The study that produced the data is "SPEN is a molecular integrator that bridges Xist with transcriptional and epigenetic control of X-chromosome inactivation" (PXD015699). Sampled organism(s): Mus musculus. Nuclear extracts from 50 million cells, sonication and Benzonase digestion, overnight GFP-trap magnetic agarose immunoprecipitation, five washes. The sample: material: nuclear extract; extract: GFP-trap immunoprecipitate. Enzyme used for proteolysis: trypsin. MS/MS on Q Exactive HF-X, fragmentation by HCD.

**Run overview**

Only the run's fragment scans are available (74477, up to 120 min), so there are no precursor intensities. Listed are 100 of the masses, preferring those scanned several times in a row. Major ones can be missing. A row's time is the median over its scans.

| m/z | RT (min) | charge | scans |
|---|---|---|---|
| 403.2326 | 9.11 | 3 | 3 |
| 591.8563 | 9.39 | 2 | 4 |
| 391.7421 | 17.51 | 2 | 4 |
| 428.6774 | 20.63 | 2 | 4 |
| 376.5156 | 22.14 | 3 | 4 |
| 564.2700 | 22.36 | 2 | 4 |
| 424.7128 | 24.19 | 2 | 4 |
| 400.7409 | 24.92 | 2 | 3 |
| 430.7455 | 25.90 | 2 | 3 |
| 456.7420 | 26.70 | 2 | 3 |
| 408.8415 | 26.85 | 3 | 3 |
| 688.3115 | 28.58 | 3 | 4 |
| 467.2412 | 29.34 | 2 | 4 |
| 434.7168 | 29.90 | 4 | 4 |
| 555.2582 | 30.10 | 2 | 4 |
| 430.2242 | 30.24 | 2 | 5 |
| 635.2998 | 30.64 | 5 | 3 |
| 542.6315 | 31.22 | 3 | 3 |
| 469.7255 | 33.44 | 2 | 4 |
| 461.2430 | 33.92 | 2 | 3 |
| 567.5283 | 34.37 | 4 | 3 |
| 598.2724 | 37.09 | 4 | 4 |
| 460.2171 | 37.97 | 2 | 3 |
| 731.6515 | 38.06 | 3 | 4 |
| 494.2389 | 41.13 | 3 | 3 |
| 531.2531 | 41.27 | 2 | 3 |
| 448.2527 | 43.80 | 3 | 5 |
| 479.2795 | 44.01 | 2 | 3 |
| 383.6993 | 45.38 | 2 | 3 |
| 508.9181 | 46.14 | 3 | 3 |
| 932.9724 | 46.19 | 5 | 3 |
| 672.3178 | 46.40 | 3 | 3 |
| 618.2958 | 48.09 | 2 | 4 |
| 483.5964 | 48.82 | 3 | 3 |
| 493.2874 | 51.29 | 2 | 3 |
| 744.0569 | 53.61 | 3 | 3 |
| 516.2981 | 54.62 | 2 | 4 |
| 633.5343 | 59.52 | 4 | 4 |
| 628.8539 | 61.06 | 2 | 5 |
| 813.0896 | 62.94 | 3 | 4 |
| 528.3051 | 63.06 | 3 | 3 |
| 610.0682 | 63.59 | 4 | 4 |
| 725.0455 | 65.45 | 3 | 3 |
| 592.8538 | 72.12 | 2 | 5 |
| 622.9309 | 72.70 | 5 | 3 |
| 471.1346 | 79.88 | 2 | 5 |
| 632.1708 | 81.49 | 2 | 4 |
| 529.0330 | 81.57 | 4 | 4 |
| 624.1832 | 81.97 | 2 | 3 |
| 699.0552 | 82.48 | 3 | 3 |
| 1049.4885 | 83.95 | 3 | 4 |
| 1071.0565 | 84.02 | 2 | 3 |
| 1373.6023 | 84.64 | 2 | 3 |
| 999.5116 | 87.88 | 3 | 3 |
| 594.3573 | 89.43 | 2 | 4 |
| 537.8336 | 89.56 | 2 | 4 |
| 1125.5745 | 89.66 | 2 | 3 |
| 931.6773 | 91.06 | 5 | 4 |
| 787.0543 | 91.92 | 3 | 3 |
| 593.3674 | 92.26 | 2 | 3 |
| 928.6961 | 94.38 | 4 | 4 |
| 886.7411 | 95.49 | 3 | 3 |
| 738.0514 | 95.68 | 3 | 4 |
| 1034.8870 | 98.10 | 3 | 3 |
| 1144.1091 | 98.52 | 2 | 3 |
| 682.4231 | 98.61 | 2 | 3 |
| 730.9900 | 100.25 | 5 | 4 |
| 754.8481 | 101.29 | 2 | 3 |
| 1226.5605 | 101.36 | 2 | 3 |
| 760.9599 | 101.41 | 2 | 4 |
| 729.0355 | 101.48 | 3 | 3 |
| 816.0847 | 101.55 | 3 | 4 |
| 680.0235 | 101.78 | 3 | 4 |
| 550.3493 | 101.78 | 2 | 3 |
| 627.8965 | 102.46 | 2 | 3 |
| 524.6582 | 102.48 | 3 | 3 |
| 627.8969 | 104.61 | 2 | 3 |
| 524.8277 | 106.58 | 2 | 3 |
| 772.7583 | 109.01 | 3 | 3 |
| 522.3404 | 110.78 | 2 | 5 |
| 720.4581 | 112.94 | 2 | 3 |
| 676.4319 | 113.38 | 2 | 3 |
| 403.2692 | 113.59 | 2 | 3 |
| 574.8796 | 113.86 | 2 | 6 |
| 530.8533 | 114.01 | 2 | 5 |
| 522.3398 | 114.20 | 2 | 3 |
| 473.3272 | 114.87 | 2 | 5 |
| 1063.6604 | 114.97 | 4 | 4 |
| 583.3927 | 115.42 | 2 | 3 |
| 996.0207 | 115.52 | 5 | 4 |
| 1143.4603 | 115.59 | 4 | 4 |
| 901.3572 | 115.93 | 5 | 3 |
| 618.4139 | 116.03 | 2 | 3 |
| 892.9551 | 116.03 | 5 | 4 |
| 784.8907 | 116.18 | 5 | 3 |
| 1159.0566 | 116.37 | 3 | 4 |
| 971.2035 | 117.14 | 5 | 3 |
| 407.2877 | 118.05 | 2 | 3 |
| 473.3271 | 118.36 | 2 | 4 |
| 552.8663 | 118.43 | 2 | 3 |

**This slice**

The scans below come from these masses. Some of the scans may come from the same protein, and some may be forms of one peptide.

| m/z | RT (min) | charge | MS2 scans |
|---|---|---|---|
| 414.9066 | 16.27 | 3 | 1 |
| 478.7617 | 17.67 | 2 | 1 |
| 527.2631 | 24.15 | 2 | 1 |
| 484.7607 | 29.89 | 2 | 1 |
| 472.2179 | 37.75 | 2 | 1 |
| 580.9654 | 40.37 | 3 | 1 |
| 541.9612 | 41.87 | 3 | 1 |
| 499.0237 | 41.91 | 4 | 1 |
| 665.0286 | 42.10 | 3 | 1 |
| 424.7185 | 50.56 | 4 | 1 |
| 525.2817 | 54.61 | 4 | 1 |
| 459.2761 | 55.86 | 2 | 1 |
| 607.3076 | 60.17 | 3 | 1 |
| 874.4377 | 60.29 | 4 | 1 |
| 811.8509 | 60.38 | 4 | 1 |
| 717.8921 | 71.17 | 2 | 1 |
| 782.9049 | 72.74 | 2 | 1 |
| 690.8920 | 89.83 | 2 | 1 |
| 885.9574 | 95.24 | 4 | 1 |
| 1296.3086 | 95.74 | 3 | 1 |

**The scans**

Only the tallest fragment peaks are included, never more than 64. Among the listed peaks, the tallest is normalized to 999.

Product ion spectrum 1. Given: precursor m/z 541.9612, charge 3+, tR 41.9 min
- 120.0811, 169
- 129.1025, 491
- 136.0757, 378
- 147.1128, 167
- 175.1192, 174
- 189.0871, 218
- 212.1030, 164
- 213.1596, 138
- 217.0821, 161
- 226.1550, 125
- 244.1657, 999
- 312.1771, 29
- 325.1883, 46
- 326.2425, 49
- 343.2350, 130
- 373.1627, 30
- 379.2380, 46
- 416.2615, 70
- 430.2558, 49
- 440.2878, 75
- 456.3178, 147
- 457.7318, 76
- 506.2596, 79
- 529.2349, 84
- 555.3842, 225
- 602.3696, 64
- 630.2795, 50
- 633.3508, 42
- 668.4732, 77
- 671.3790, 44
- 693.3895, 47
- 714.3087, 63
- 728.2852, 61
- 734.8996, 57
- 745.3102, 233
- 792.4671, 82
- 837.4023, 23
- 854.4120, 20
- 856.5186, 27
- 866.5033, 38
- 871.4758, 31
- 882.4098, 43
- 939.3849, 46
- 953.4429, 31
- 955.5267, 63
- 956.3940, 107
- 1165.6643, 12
Assignments: y1-H2O = 129.1025, y1 = 147.1128, a2 = 189.0871, int PN = 212.1030, int IV = 213.1596, b2 = 217.0821, y2-H2O = 226.1550, y2 = 244.1657, int PNI = 325.1883, int IVI = 326.2425, y3 = 343.2350, b7^2+ = 373.1627, y8^2+ = 440.2878, y4 = 456.3178, y5 = 555.3842, b6 = 630.2795, y6 = 668.4732, b7-NH3 = 728.2852, b7 = 745.3102, b9-NH3 = 939.3849, b9 = 956.3940, y11 = 1165.6643
Matches:
1) SENKGNDPNIVIVPK | 0.99
From: Protein PRRC2B (Prrc2b, Q7TPM1)

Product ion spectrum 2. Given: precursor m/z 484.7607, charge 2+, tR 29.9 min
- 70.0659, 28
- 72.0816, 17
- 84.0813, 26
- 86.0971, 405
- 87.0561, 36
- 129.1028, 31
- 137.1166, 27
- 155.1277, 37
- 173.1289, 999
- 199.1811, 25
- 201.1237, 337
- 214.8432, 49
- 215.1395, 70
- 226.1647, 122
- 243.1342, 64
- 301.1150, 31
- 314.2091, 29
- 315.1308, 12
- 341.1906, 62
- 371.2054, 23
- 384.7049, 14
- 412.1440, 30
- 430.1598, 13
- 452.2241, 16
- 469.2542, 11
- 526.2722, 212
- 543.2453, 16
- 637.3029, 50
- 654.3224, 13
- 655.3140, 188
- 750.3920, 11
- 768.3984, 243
Assignments: immonium L/I = 86.0971, y1-H2O = 137.1166, y1 = 155.1277, a2 = 173.1289, b2 = 201.1237, int LE-CO = 215.1395, y2 = 226.1647, int LE = 243.1342, int GQD = 301.1150, b3 = 314.2091, int EGQ = 315.1308, y3 = 341.1906, y7^2+ = 384.7049, int EGQD = 430.1598, y4-NH3 = 452.2241, y4 = 469.2542, y5 = 526.2722, y6-H2O = 637.3029, y6 = 655.3140, y7-H2O = 750.3920, y7 = 768.3984
Matches:
1) SLLEGQDAK(+8.01) | 0.99

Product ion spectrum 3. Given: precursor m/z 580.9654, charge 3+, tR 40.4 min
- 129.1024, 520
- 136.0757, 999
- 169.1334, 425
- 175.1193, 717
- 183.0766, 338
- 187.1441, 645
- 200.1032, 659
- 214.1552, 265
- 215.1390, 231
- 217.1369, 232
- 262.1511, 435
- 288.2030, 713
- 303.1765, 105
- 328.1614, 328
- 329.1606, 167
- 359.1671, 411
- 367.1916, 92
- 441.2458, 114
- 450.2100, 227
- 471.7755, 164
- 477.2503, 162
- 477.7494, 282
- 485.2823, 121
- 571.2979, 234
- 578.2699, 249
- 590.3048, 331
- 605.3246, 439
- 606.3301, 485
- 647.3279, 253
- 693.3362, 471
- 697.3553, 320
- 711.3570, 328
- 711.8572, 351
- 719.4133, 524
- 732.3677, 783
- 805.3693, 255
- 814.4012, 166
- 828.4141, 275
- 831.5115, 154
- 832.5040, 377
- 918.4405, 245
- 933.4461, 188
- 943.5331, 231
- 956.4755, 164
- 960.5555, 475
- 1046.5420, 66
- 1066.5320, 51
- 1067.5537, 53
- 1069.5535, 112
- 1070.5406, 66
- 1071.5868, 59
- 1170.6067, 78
Assignments: y1 = 175.1193, y2 = 262.1511, y4 = 450.2100, y5 = 578.2699, y14^2+ = 814.4012, y7 = 828.4141, y8 = 956.4755, y9 = 1069.5535, y10 = 1170.6067
Matches:
1) ISNQQTLQHLQGMSR | 0.99
From: Fanconi anemia group J protein homolog (Brip1, Q5SXJ3)

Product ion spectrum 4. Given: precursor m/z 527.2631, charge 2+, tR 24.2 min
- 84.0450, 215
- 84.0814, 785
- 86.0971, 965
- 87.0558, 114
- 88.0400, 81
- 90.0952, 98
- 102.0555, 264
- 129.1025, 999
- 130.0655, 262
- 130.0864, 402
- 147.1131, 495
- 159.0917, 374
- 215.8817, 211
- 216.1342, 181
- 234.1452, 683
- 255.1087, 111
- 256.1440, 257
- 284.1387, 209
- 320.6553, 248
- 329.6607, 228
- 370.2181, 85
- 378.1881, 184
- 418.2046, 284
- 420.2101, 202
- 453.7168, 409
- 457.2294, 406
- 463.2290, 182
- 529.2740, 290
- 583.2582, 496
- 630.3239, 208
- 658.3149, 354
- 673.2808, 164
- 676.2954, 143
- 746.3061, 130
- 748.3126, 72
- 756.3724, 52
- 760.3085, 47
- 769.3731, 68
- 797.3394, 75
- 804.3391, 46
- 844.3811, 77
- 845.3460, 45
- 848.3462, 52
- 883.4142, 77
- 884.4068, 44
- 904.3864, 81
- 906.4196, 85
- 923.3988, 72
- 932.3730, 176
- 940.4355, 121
Assignments: immonium L/I = 86.0971, immonium N = 87.0558, immonium D = 88.0400, y3 = 370.2181, y6 = 769.3731, y7 = 883.4142, y8-NH3 = 923.3988, y8 = 940.4355
Matches:
1) LGNDFHTNK(+8.01) | 0.55
2) KGLDQDYSK | 0.10
From: Small ribosomal subunit protein eS17 (Rps17, P63276), if the peptide is right

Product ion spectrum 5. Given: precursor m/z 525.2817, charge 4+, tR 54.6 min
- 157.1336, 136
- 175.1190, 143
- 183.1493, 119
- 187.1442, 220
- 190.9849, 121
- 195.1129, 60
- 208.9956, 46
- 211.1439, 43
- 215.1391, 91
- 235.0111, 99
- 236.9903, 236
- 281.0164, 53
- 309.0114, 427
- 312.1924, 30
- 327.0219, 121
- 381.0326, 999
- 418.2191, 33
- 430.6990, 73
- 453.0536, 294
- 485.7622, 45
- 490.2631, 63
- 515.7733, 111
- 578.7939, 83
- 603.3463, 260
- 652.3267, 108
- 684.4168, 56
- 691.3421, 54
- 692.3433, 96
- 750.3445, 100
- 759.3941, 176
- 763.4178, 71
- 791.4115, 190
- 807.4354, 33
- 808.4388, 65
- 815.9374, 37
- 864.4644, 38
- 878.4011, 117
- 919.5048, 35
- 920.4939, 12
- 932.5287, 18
Assignments: a2 = 157.1336, y1 = 175.1190, y8^2+ = 485.7622, y10^2+ = 578.7939, y11^2+ = 652.3267, y13^2+ = 759.3941, y14^2+ = 815.9374, y15^2+ = 864.4644
Matches:
1) ALGEPITLFGEGPAERRER | 0.90
From: U4/U6 small nuclear ribonucleoprotein Prp4 (Prpf4, Q9DAW6)

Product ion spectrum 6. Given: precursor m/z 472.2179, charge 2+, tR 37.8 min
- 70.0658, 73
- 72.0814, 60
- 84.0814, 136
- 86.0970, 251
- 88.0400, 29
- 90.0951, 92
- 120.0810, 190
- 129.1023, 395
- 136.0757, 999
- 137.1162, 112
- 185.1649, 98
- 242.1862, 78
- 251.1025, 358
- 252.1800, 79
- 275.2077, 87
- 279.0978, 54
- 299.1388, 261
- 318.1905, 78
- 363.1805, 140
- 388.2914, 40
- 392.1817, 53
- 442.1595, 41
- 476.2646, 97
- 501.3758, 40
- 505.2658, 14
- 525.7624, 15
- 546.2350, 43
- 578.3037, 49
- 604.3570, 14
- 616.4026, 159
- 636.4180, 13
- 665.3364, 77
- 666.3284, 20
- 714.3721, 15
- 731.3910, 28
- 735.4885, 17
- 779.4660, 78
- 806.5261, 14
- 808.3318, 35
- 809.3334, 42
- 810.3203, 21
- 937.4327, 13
Assignments: immonium P = 70.0658, a1 = 88.0400, immonium Y = 136.0757, y1-H2O = 137.1162, a2 = 251.1025, b2 = 279.0978, y2 = 318.1905, y4 = 578.3037, y5 = 665.3364
Matches:
1) DYSPYYK(+8.01) | 0.35

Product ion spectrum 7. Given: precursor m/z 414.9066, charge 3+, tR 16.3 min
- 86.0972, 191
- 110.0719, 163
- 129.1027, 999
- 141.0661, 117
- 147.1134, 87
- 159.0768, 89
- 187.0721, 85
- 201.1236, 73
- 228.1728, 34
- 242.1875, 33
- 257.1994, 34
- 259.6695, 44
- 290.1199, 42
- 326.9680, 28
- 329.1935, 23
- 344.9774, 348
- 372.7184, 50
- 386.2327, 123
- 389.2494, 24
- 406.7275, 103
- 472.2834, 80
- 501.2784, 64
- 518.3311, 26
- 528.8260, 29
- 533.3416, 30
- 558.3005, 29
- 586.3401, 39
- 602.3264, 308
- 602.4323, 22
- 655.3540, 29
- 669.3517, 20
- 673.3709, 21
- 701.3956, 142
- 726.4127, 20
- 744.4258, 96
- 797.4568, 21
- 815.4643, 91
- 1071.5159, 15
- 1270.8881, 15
Assignments: immonium L/I = 86.0972, y1-H2O = 129.1027, y1 = 147.1134, a2 = 159.0768, b2 = 187.0721, y2-H2O = 257.1994, y4^2+ = 259.6695, y6^2+ = 372.7184, y8^2+ = 472.2834, y4 = 518.3311, y9^2+ = 528.8260, y10^2+ = 586.3401, y6-H2O = 726.4127, y6 = 744.4258, y7-H2O = 797.4568, y7 = 815.4643
Matches:
1) ADIKAPEDKKK | 0.99
From: ATP synthase F(1) complex subunit gamma, mitochondrial (Atp5f1c, Q91VR2)

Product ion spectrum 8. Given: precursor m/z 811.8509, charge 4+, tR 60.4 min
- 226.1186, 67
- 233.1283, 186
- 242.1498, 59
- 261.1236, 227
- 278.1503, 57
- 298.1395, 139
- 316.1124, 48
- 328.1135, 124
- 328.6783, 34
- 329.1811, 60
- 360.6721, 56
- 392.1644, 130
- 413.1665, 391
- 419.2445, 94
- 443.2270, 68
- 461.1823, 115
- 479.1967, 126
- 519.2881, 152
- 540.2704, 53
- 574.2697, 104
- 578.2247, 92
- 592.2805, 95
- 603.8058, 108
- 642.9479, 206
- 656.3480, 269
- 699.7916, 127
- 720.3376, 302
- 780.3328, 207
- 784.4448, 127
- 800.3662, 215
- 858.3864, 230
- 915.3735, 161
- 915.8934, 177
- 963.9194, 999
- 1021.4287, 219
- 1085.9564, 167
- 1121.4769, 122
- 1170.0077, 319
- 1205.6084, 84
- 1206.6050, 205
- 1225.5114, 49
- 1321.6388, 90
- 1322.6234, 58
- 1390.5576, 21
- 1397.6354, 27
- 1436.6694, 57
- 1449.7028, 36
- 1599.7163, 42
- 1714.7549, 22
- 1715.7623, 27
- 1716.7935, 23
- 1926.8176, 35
Assignments: int QP = 226.1186, int PY-CO = 233.1283, int IQ = 242.1498, int PY = 261.1236, int PAE = 298.1395, int AED = 316.1124, int DPD = 328.1135, y6^2+ = 328.6783, int SIQ = 329.1811, int PYM = 392.1644, int PAED = 413.1665, int PYMS = 479.1967, y5 = 519.2881, b5 = 578.2247, int PYMSI = 592.2805, y11^2+ = 603.8058, y17^3+ = 642.9479, y6 = 656.3480, int PYMSIQ = 720.3376, y21^3+ = 780.3328, y7 = 784.4448, y14^2+ = 800.3662, y17^2+ = 963.9194, y18^2+ = 1021.4287, y19^2+ = 1085.9564, y20^2+ = 1121.4769, y21^2+ = 1170.0077, y11 = 1206.6050, y22-NH3^2+ = 1225.5114, y12 = 1321.6388, y13 = 1436.6694, y14 = 1599.7163, y15 = 1714.7549, y15 M+1 = 1715.7623, y17 = 1926.8176
Matches:
1) GEPYMSIQPAEDPDDYDDGFSMKHTATAR | 0.99
From: SWI/SNF-related matrix-associated actin-dependent regulator of chromatin subfamily E member 1 (Smarce1, O54941)

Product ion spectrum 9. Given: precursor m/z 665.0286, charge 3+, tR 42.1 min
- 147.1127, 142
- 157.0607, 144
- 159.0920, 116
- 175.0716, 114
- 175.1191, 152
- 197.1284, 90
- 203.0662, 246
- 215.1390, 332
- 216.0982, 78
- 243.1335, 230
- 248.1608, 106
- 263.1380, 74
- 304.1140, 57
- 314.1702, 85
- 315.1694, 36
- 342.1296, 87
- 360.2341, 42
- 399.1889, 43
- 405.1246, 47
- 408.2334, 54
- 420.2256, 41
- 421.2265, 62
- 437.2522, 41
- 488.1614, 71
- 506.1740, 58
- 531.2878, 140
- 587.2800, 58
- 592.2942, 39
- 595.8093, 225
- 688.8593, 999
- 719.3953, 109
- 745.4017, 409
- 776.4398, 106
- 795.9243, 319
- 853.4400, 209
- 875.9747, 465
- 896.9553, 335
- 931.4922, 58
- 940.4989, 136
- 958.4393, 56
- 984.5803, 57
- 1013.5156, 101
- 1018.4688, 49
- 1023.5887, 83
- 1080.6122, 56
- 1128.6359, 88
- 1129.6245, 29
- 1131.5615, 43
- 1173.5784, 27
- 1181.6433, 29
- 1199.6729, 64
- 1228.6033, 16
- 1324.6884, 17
Assignments: y1 = 147.1127, a2 = 215.1390, b2 = 243.1335, b3 = 314.1702, y11^2+ = 719.3953, y14^2+ = 875.9747, y15-H2O^2+ = 931.4922, y15^2+ = 940.4989
Matches:
1) LEAELLQIEERHQEKK | 0.90
From: SWI/SNF-related matrix-associated actin-dependent regulator of chromatin subfamily E member 1 (Smarce1, O54941)

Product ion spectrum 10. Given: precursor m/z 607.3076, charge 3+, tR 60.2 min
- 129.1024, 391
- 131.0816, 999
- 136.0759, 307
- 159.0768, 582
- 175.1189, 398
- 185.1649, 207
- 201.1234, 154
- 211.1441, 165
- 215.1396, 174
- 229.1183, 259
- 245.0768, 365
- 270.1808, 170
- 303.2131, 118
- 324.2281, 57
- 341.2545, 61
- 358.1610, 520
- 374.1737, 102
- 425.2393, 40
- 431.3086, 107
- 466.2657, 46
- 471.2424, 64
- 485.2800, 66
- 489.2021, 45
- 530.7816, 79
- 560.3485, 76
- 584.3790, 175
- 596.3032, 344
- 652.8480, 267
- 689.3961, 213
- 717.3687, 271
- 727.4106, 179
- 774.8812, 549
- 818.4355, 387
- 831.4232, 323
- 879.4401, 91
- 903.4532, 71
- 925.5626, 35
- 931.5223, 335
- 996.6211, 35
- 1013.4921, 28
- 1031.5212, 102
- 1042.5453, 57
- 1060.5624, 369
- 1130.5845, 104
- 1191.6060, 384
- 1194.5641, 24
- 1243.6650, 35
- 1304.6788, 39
Assignments: a2 = 131.0816, b2 = 159.0768, y1 = 175.1189, int LD-CO = 201.1234, int LD = 229.1183, int DE = 245.0768, y2 = 303.2131, int LDE = 358.1610, int EIM = 374.1737, y3 = 431.3086, y7^2+ = 466.2657, int LDEI = 471.2424, int DEIM = 489.2021, y8^2+ = 530.7816, y4 = 560.3485, y9^2+ = 596.3032, y10^2+ = 652.8480, y5 = 689.3961, y11^2+ = 717.3687, y12^2+ = 774.8812, y6 = 818.4355, y13^2+ = 831.4232, y7 = 931.5223, y8-H2O = 1042.5453, y8 = 1060.5624, y9 = 1191.6060, y10 = 1304.6788
Matches:
1) SALDEIMELEEEKKR | 0.99
From: DNA/RNA-binding protein KIN17 (Kin, Q8K339)

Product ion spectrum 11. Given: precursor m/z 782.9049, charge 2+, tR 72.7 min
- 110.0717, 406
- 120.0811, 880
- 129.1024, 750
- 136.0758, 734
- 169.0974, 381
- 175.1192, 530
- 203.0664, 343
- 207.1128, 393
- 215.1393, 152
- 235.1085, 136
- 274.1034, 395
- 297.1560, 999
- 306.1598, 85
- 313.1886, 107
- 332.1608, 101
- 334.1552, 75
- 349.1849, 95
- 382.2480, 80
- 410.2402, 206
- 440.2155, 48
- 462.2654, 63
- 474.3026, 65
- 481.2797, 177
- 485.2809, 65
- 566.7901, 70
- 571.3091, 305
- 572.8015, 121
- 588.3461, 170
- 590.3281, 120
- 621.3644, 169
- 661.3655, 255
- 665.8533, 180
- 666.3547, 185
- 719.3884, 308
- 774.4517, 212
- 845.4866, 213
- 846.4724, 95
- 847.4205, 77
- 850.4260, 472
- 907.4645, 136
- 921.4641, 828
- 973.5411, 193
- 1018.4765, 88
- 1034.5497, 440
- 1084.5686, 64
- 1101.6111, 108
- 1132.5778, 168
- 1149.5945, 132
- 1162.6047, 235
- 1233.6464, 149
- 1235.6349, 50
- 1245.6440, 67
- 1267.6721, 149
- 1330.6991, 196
Assignments: immonium Y = 136.0758, int PA = 169.0974, y1 = 175.1192, a2 = 207.1128, b2 = 235.1085, int PAQ = 297.1560, int AQL = 313.1886, b3 = 332.1608, int PAQL = 410.2402, y4 = 474.3026, int PAQLA = 481.2797, y10-H2O^2+ = 572.8015, y5 = 588.3461, y12^2+ = 665.8533, y12^2+ M+1 = 666.3547, y6 = 719.3884, y7 = 850.4260, y8 = 921.4641, y9 = 1034.5497, y10 = 1162.6047, y11 = 1233.6464, y12 = 1330.6991
Matches:
1) AYPAQLAMMNSIVR | 0.99
From: Fanconi anemia group J protein homolog (Brip1, Q5SXJ3)

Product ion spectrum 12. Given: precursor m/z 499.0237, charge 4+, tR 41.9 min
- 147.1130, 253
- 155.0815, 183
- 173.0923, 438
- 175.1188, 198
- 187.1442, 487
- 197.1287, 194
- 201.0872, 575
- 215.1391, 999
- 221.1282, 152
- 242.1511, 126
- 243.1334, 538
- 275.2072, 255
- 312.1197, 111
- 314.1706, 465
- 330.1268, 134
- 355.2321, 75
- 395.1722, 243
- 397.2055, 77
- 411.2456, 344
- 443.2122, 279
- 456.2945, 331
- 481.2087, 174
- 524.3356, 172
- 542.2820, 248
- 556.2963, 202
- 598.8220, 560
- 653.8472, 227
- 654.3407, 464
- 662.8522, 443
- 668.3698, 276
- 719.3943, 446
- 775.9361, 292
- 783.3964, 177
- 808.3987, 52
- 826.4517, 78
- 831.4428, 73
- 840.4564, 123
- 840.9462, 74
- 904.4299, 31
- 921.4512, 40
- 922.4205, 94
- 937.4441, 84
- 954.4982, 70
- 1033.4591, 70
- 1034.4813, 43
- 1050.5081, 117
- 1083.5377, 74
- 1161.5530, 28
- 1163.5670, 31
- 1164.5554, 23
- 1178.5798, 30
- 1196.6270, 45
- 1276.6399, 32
Same neutral mass as scan 9, in a different charge state and at about the same time. The peaks in common include that scan's b2, b3, y1 and y11^2+.
Assignments: y1 = 147.1130, int EA-CO = 173.0923, int EA = 201.0872, a2 = 215.1391, int LQ = 242.1511, b2 = 243.1334, y2 = 275.2072, int EAE-H2O = 312.1197, b3 = 314.1706, int EAE = 330.1268, int LLQ = 355.2321, b4 = 443.2122, y8^2+ = 542.2820, b5 = 556.2963, y9^2+ = 598.8220, b11-H2O^2+ = 653.8472, b11-NH3^2+ = 654.3407, b11^2+ = 662.8522, y11^2+ = 719.3943, y12^2+ = 775.9361, y13-H2O^2+ = 831.4428, y13^2+ = 840.4564, y7 = 954.4982, y8 = 1083.5377, y9 = 1196.6270
Matches:
1) LEAELLQIEERHQEKK | 0.99
From: SWI/SNF-related matrix-associated actin-dependent regulator of chromatin subfamily E member 1 (Smarce1, O54941)

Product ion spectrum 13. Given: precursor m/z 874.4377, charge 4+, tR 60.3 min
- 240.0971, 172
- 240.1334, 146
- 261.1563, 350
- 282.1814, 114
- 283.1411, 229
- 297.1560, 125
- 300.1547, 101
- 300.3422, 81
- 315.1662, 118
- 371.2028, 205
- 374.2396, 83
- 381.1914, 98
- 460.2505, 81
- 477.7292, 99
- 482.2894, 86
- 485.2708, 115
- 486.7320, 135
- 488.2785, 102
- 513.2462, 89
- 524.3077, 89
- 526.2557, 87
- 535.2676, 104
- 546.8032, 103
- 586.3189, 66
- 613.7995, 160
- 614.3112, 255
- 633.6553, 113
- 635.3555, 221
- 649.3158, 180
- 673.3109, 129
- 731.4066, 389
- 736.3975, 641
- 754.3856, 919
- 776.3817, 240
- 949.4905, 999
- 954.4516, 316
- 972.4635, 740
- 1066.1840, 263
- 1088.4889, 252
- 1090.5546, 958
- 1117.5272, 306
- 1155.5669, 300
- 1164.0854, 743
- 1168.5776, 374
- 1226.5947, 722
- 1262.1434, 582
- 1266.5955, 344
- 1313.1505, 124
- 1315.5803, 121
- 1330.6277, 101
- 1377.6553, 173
Assignments: y2 = 261.1563, int EGK-H2O = 297.1560, b3 = 300.1547, int EGK = 315.1662, y3 = 374.2396, b9-H2O^2+ = 477.7292, y8^2+ = 482.2894, b5 = 485.2708, b9^2+ = 486.7320, y4 = 488.2785, b10-H2O^2+ = 526.2557, b10^2+ = 535.2676, y9^2+ = 546.8032, a6 = 586.3189, b6 = 614.3112, y5 = 635.3555, b12-H2O^2+ = 649.3158, y6 = 736.3975, y19^3+ = 776.3817, b9-H2O = 954.4516, b9 = 972.4635, y18^2+ = 1090.5546, y19-NH3^2+ = 1155.5669, y19^2+ = 1164.0854, b11 = 1168.5776, y21^2+ = 1262.1434, b22^2+ = 1266.5955, b23^2+ = 1330.6277
Matches:
1) GLEGKEQETPVFTELSRENEEEKVTFNLNK | 0.99
From: DNA/RNA-binding protein KIN17 (Kin, Q8K339)

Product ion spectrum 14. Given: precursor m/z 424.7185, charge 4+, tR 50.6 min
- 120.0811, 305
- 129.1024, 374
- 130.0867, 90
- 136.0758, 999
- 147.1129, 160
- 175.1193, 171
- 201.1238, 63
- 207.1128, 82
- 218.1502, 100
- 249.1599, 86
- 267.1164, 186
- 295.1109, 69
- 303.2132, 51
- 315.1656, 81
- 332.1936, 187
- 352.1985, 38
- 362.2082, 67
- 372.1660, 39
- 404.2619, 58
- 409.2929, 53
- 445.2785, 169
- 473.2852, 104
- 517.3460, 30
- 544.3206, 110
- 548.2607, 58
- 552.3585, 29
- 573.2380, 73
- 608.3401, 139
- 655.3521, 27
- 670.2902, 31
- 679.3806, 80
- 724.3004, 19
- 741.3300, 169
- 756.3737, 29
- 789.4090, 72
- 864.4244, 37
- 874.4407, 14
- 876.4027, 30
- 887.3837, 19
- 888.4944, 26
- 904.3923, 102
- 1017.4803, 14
Assignments: y1-H2O = 129.1024, y1-NH3 = 130.0867, immonium Y = 136.0758, y1 = 147.1129, y2-NH3 = 201.1238, a2 = 207.1128, y2 = 218.1502, y3-NH3 = 315.1656, y3 = 332.1936, b3 = 372.1660, y4 = 445.2785, b5 = 573.2380, y5 = 608.3401, b6 = 670.2902, y6 = 679.3806, b7-NH3 = 724.3004, b7 = 741.3300, a8 = 876.4027, b8 = 904.3923, b9 = 1017.4803
Matches:
1) AYHNSPAYLAYINAK | 0.99
From: SWI/SNF-related matrix-associated actin-dependent regulator of chromatin subfamily E member 1 (Smarce1, O54941)

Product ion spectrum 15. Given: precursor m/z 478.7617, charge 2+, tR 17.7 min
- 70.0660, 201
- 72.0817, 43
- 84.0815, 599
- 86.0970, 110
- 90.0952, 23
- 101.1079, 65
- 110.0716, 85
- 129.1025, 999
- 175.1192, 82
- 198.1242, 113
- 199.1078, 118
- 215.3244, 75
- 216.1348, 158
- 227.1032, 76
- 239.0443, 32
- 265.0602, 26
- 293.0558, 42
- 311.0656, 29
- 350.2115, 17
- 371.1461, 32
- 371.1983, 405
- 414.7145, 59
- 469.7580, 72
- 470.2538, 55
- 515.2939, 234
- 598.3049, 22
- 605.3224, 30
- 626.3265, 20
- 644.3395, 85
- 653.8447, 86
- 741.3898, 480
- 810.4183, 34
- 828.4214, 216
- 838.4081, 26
Assignments: immonium P = 70.0660, immonium V = 72.0817, immonium K-NH3 = 84.0815, a1 = 101.1079, y1 = 175.1192, b2-H2O = 198.1242, b2-NH3 = 199.1078, b2 = 216.1348, int PE = 227.1032, y7^2+ = 371.1983, y8^2+ = 414.7145, precursor-H2O^2+ = 469.7580, precursor-NH3^2+ = 470.2538, y5 = 515.2939, y6-H2O = 626.3265, y6 = 644.3395, y7 = 741.3898, y8-H2O = 810.4183, y8 = 828.4214
Matches:
1) KSPEGPVSR | 0.99
From: Ubiquitin carboxyl-terminal hydrolase 36 (Usp36, B1AQJ2)

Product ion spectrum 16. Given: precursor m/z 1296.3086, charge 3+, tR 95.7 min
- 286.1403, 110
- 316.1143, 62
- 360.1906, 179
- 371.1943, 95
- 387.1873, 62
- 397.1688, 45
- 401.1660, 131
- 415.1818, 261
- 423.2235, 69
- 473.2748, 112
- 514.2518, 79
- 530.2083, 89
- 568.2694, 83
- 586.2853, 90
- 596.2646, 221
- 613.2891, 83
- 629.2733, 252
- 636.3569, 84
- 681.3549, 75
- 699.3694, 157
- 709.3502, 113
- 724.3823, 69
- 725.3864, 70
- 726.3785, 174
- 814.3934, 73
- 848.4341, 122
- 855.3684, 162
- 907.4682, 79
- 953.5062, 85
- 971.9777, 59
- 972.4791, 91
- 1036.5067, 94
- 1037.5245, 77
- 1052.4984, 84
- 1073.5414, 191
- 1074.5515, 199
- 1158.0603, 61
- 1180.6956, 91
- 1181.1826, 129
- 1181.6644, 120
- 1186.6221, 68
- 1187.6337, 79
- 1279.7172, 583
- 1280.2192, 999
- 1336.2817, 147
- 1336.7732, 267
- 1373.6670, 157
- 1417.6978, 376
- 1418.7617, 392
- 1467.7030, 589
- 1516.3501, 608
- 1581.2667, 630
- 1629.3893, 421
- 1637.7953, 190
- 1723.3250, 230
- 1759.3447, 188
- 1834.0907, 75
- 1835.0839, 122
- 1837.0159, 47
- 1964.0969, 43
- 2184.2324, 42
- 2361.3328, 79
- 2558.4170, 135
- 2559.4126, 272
Assignments: b4 = 371.1943, y7-H2O^2+ = 423.2235, b7-NH3 = 596.2646, b7 = 613.2891, b8-NH3 = 709.3502, b8 = 726.3785, y15^2+ = 907.4682, b10 = 953.5062, y16^2+ = 971.9777, y16^2+ M+1 = 972.4791, y17^2+ = 1036.5067, b11-NH3 = 1037.5245, y23^2+ = 1373.6670, y25^2+ = 1467.7030, y27^2+ = 1581.2667, y28^2+ = 1637.7953, y30^2+ = 1723.3250
Matches:
1) AGIEAGNINITSGEVFEIEEHISERQAEVLAEFER | 0.90
From: U4/U6 small nuclear ribonucleoprotein Prp4 (Prpf4, Q9DAW6)
Probable co-eluting peptide: VEGEVDPEPVYIPTPSVIEPIKPLVLPQPDLSSTTK/3 at m/z 1295.37, with b3 = 286.1403, b4 = 415.1818, b5 = 514.2518, b6 = 629.2733, y6 = 636.3569, y8 = 848.4341, b8 = 855.3684, y10 = 1073.5414, y11 = 1186.6221

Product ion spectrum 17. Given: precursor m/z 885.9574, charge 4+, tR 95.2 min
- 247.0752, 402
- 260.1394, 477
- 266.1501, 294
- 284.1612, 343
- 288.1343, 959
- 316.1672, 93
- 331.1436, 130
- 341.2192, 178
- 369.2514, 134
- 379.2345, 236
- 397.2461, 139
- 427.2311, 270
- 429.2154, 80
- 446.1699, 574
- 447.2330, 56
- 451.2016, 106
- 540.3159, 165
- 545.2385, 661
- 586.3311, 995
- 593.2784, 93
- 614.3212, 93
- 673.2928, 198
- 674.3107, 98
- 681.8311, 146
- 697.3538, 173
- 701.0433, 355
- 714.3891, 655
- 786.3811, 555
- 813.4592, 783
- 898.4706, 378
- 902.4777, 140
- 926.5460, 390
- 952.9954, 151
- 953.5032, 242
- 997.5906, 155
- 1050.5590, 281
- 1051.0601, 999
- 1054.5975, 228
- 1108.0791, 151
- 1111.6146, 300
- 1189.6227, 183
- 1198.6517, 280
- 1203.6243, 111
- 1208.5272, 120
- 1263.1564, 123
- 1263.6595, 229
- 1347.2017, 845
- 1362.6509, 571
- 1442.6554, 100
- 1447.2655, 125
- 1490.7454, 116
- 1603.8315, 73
Assignments: a2 = 260.1394, int PVS-H2O = 266.1501, int PVS = 284.1612, b2 = 288.1343, int PAF = 316.1672, int WSG = 331.1436, int PVSI = 397.2461, b3 = 451.2016, y12^2+ = 681.8311, y19^3+ = 701.0433, y24^3+ = 898.4706, y16^2+ = 902.4777, y17^2+ = 952.9954, y17^2+ M+1 = 953.5032, y19^2+ = 1051.0601, y20^2+ = 1108.0791, y21^2+ = 1189.6227, y22^2+ = 1263.1564, y22^2+ M+1 = 1263.6595, y24^2+ = 1347.2017, y12 = 1362.6509, y26^2+ = 1447.2655, y13 = 1490.7454, y14 = 1603.8315
Matches:
1) TWYPVSIPAFYNPVTSLLKPVGEKDTWSGMR as its M+1 isotope | 0.90
From: MKIAA0187 protein (Bms1, Q6ZQH0)

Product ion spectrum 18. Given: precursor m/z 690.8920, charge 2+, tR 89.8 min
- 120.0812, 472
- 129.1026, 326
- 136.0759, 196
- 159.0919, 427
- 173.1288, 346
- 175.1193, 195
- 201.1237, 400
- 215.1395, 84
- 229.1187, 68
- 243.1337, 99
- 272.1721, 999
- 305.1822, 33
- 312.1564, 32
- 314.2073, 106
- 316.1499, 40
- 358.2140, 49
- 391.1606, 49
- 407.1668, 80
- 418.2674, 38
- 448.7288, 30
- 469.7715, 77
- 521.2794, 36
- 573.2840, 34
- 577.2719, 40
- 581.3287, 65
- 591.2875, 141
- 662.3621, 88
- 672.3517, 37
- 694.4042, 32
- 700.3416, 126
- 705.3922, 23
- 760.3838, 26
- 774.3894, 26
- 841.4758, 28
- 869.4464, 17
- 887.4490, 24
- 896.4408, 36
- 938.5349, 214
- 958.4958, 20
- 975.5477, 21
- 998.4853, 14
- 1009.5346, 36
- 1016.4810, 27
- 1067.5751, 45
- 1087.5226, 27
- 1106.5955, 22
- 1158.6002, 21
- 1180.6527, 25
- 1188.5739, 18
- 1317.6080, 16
Assignments: immonium F = 120.0812, y1-H2O = 129.1026, immonium Y = 136.0759, a2 = 173.1288, b2 = 201.1237, y3 = 305.1822, b3 = 314.2073, int PFI = 358.2140, y4 = 418.2674, y8^2+ = 469.7715, int PFIY = 521.2794, y5 = 581.3287, int PFIYLA = 705.3922, y7 = 841.4758, y8 = 938.5349, y9 = 1067.5751, y10 = 1180.6527
Matches:
1) SLLEPFIYLASK | 0.99
From: NF-kappa-B inhibitor-interacting Ras-like protein 2 (Nkiras2, Q9CR56)

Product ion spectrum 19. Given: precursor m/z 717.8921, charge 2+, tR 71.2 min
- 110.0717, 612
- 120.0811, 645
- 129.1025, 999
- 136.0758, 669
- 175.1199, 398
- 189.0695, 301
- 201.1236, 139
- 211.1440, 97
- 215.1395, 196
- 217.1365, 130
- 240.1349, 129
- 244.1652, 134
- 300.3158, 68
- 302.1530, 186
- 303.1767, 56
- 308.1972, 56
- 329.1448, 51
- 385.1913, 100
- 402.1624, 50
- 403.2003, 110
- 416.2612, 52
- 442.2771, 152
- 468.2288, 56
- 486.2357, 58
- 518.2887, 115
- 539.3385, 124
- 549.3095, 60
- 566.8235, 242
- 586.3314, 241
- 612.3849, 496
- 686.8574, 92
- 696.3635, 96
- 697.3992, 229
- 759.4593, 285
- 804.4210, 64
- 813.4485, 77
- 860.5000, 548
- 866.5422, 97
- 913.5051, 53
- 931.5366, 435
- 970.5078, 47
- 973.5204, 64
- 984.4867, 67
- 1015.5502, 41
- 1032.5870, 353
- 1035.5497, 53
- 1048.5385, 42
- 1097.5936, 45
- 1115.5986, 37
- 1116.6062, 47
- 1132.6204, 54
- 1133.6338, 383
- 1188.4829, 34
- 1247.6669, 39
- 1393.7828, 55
Assignments: immonium F = 120.0811, y1 = 175.1199, b2 = 189.0695, int IT = 215.1395, b3 = 302.1530, y2 = 303.1767, b4-H2O = 385.1913, b4 = 403.2003, y3 = 416.2612, b5-H2O = 486.2357, y5 = 612.3849, y6 = 759.4593, y7 = 860.5000, y8 = 931.5366, y9-NH3 = 1015.5502, y9 = 1032.5870, y10-NH3 = 1116.6062, b11 = 1132.6204, y10 = 1133.6338
Matches:
1) MGITTATFPVLQR | 0.99
From: Fanconi anemia group J protein homolog (Brip1, Q5SXJ3)

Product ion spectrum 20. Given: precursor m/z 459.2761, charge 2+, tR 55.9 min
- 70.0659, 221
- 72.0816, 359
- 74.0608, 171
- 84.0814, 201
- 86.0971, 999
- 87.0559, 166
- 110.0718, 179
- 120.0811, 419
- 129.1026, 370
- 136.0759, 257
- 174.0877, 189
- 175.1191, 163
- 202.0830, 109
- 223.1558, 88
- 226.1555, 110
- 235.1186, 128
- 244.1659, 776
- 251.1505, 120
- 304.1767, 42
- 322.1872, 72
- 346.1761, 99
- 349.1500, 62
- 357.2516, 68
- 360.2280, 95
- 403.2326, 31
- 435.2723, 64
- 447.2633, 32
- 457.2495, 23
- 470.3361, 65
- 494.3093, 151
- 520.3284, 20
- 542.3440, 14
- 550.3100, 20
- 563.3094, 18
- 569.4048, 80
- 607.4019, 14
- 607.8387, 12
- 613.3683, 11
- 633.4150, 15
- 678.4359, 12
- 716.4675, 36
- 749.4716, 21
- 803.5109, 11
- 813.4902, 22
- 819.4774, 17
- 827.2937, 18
Assignments: immonium P = 70.0659, immonium V = 72.0816, immonium K-NH3 = 84.0814, immonium L/I = 86.0971, a1 = 87.0559, immonium F = 120.0811, y1-H2O = 129.1026, a2 = 174.0877, b2 = 202.0830, y2-H2O = 226.1555, y2 = 244.1659, b3 = 349.1500, y3 = 357.2516, int FVL = 360.2280, int SFVL = 447.2633, y4 = 470.3361, y5 = 569.4048, y6 = 716.4675, y7 = 803.5109
Matches:
1) NSFVLIPK | 0.99
From: Taperin (Tprn, A2AI08)

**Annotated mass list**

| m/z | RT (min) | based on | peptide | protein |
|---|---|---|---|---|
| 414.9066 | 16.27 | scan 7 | ADIKAPEDKKK | Atp5f1c |
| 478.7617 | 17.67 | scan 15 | KSPEGPVSR | Usp36 |
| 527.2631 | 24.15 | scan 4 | LGNDFHTNK(+8.01) (uncertain) | Rps17, if the peptide is right |
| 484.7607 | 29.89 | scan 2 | SLLEGQDAK(+8.01) | - |
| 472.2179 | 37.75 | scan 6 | DYSPYYK(+8.01) (only a guess) | - |
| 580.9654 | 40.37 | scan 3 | ISNQQTLQHLQGMSR | Brip1 |
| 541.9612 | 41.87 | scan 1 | SENKGNDPNIVIVPK | Prrc2b |
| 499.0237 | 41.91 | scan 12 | LEAELLQIEERHQEKK | Smarce1 |
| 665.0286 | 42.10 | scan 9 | LEAELLQIEERHQEKK | Smarce1 |
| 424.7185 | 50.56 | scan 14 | AYHNSPAYLAYINAK | Smarce1 |
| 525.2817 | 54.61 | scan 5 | ALGEPITLFGEGPAERRER | Prpf4 |
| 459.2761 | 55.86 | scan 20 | NSFVLIPK | Tprn |
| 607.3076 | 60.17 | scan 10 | SALDEIMELEEEKKR | Kin |
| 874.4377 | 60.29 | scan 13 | GLEGKEQETPVFTELSRENEEEKVTFNLNK | Kin |
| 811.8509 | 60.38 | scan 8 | GEPYMSIQPAEDPDDYDDGFSMKHTATAR | Smarce1 |
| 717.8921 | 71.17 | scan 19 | MGITTATFPVLQR | Brip1 |
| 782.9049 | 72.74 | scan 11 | AYPAQLAMMNSIVR | Brip1 |
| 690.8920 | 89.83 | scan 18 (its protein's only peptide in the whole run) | SLLEPFIYLASK | Nkiras2 (rests on one peptide) |
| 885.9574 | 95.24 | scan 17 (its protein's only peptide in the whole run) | TWYPVSIPAFYNPVTSLLKPVGEKDTWSGMR as its M+1 isotope | Bms1 (rests on one peptide) |
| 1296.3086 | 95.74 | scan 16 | AGIEAGNINITSGEVFEIEEHISERQAEVLAEFER | Prpf4 |

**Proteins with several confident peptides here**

- Scans 3, 11 and 19: 3 peptides of Fanconi anemia group J protein homolog (Brip1, Q5SXJ3). These scans cover residues 21-34, 322-336 and 483-495 of its 1174 residues.
- Scans 5 and 16: 2 peptides of U4/U6 small nuclear ribonucleoprotein Prp4 (Prpf4, Q9DAW6). These scans cover residues 57-91 and 113-131 of its 521 residues.
- Scans 8, 9, 12 and 14: 3 peptides of SWI/SNF-related matrix-associated actin-dependent regulator of chromatin subfamily E member 1 (Smarce1, O54941). These scans cover residues 132-146, 167-195 and 241-256 of its 411 residues.
- Scans 10 and 13: 2 peptides of DNA/RNA-binding protein KIN17 (Kin, Q8K339). These scans cover residues 180-209 and 257-271 of its 391 residues.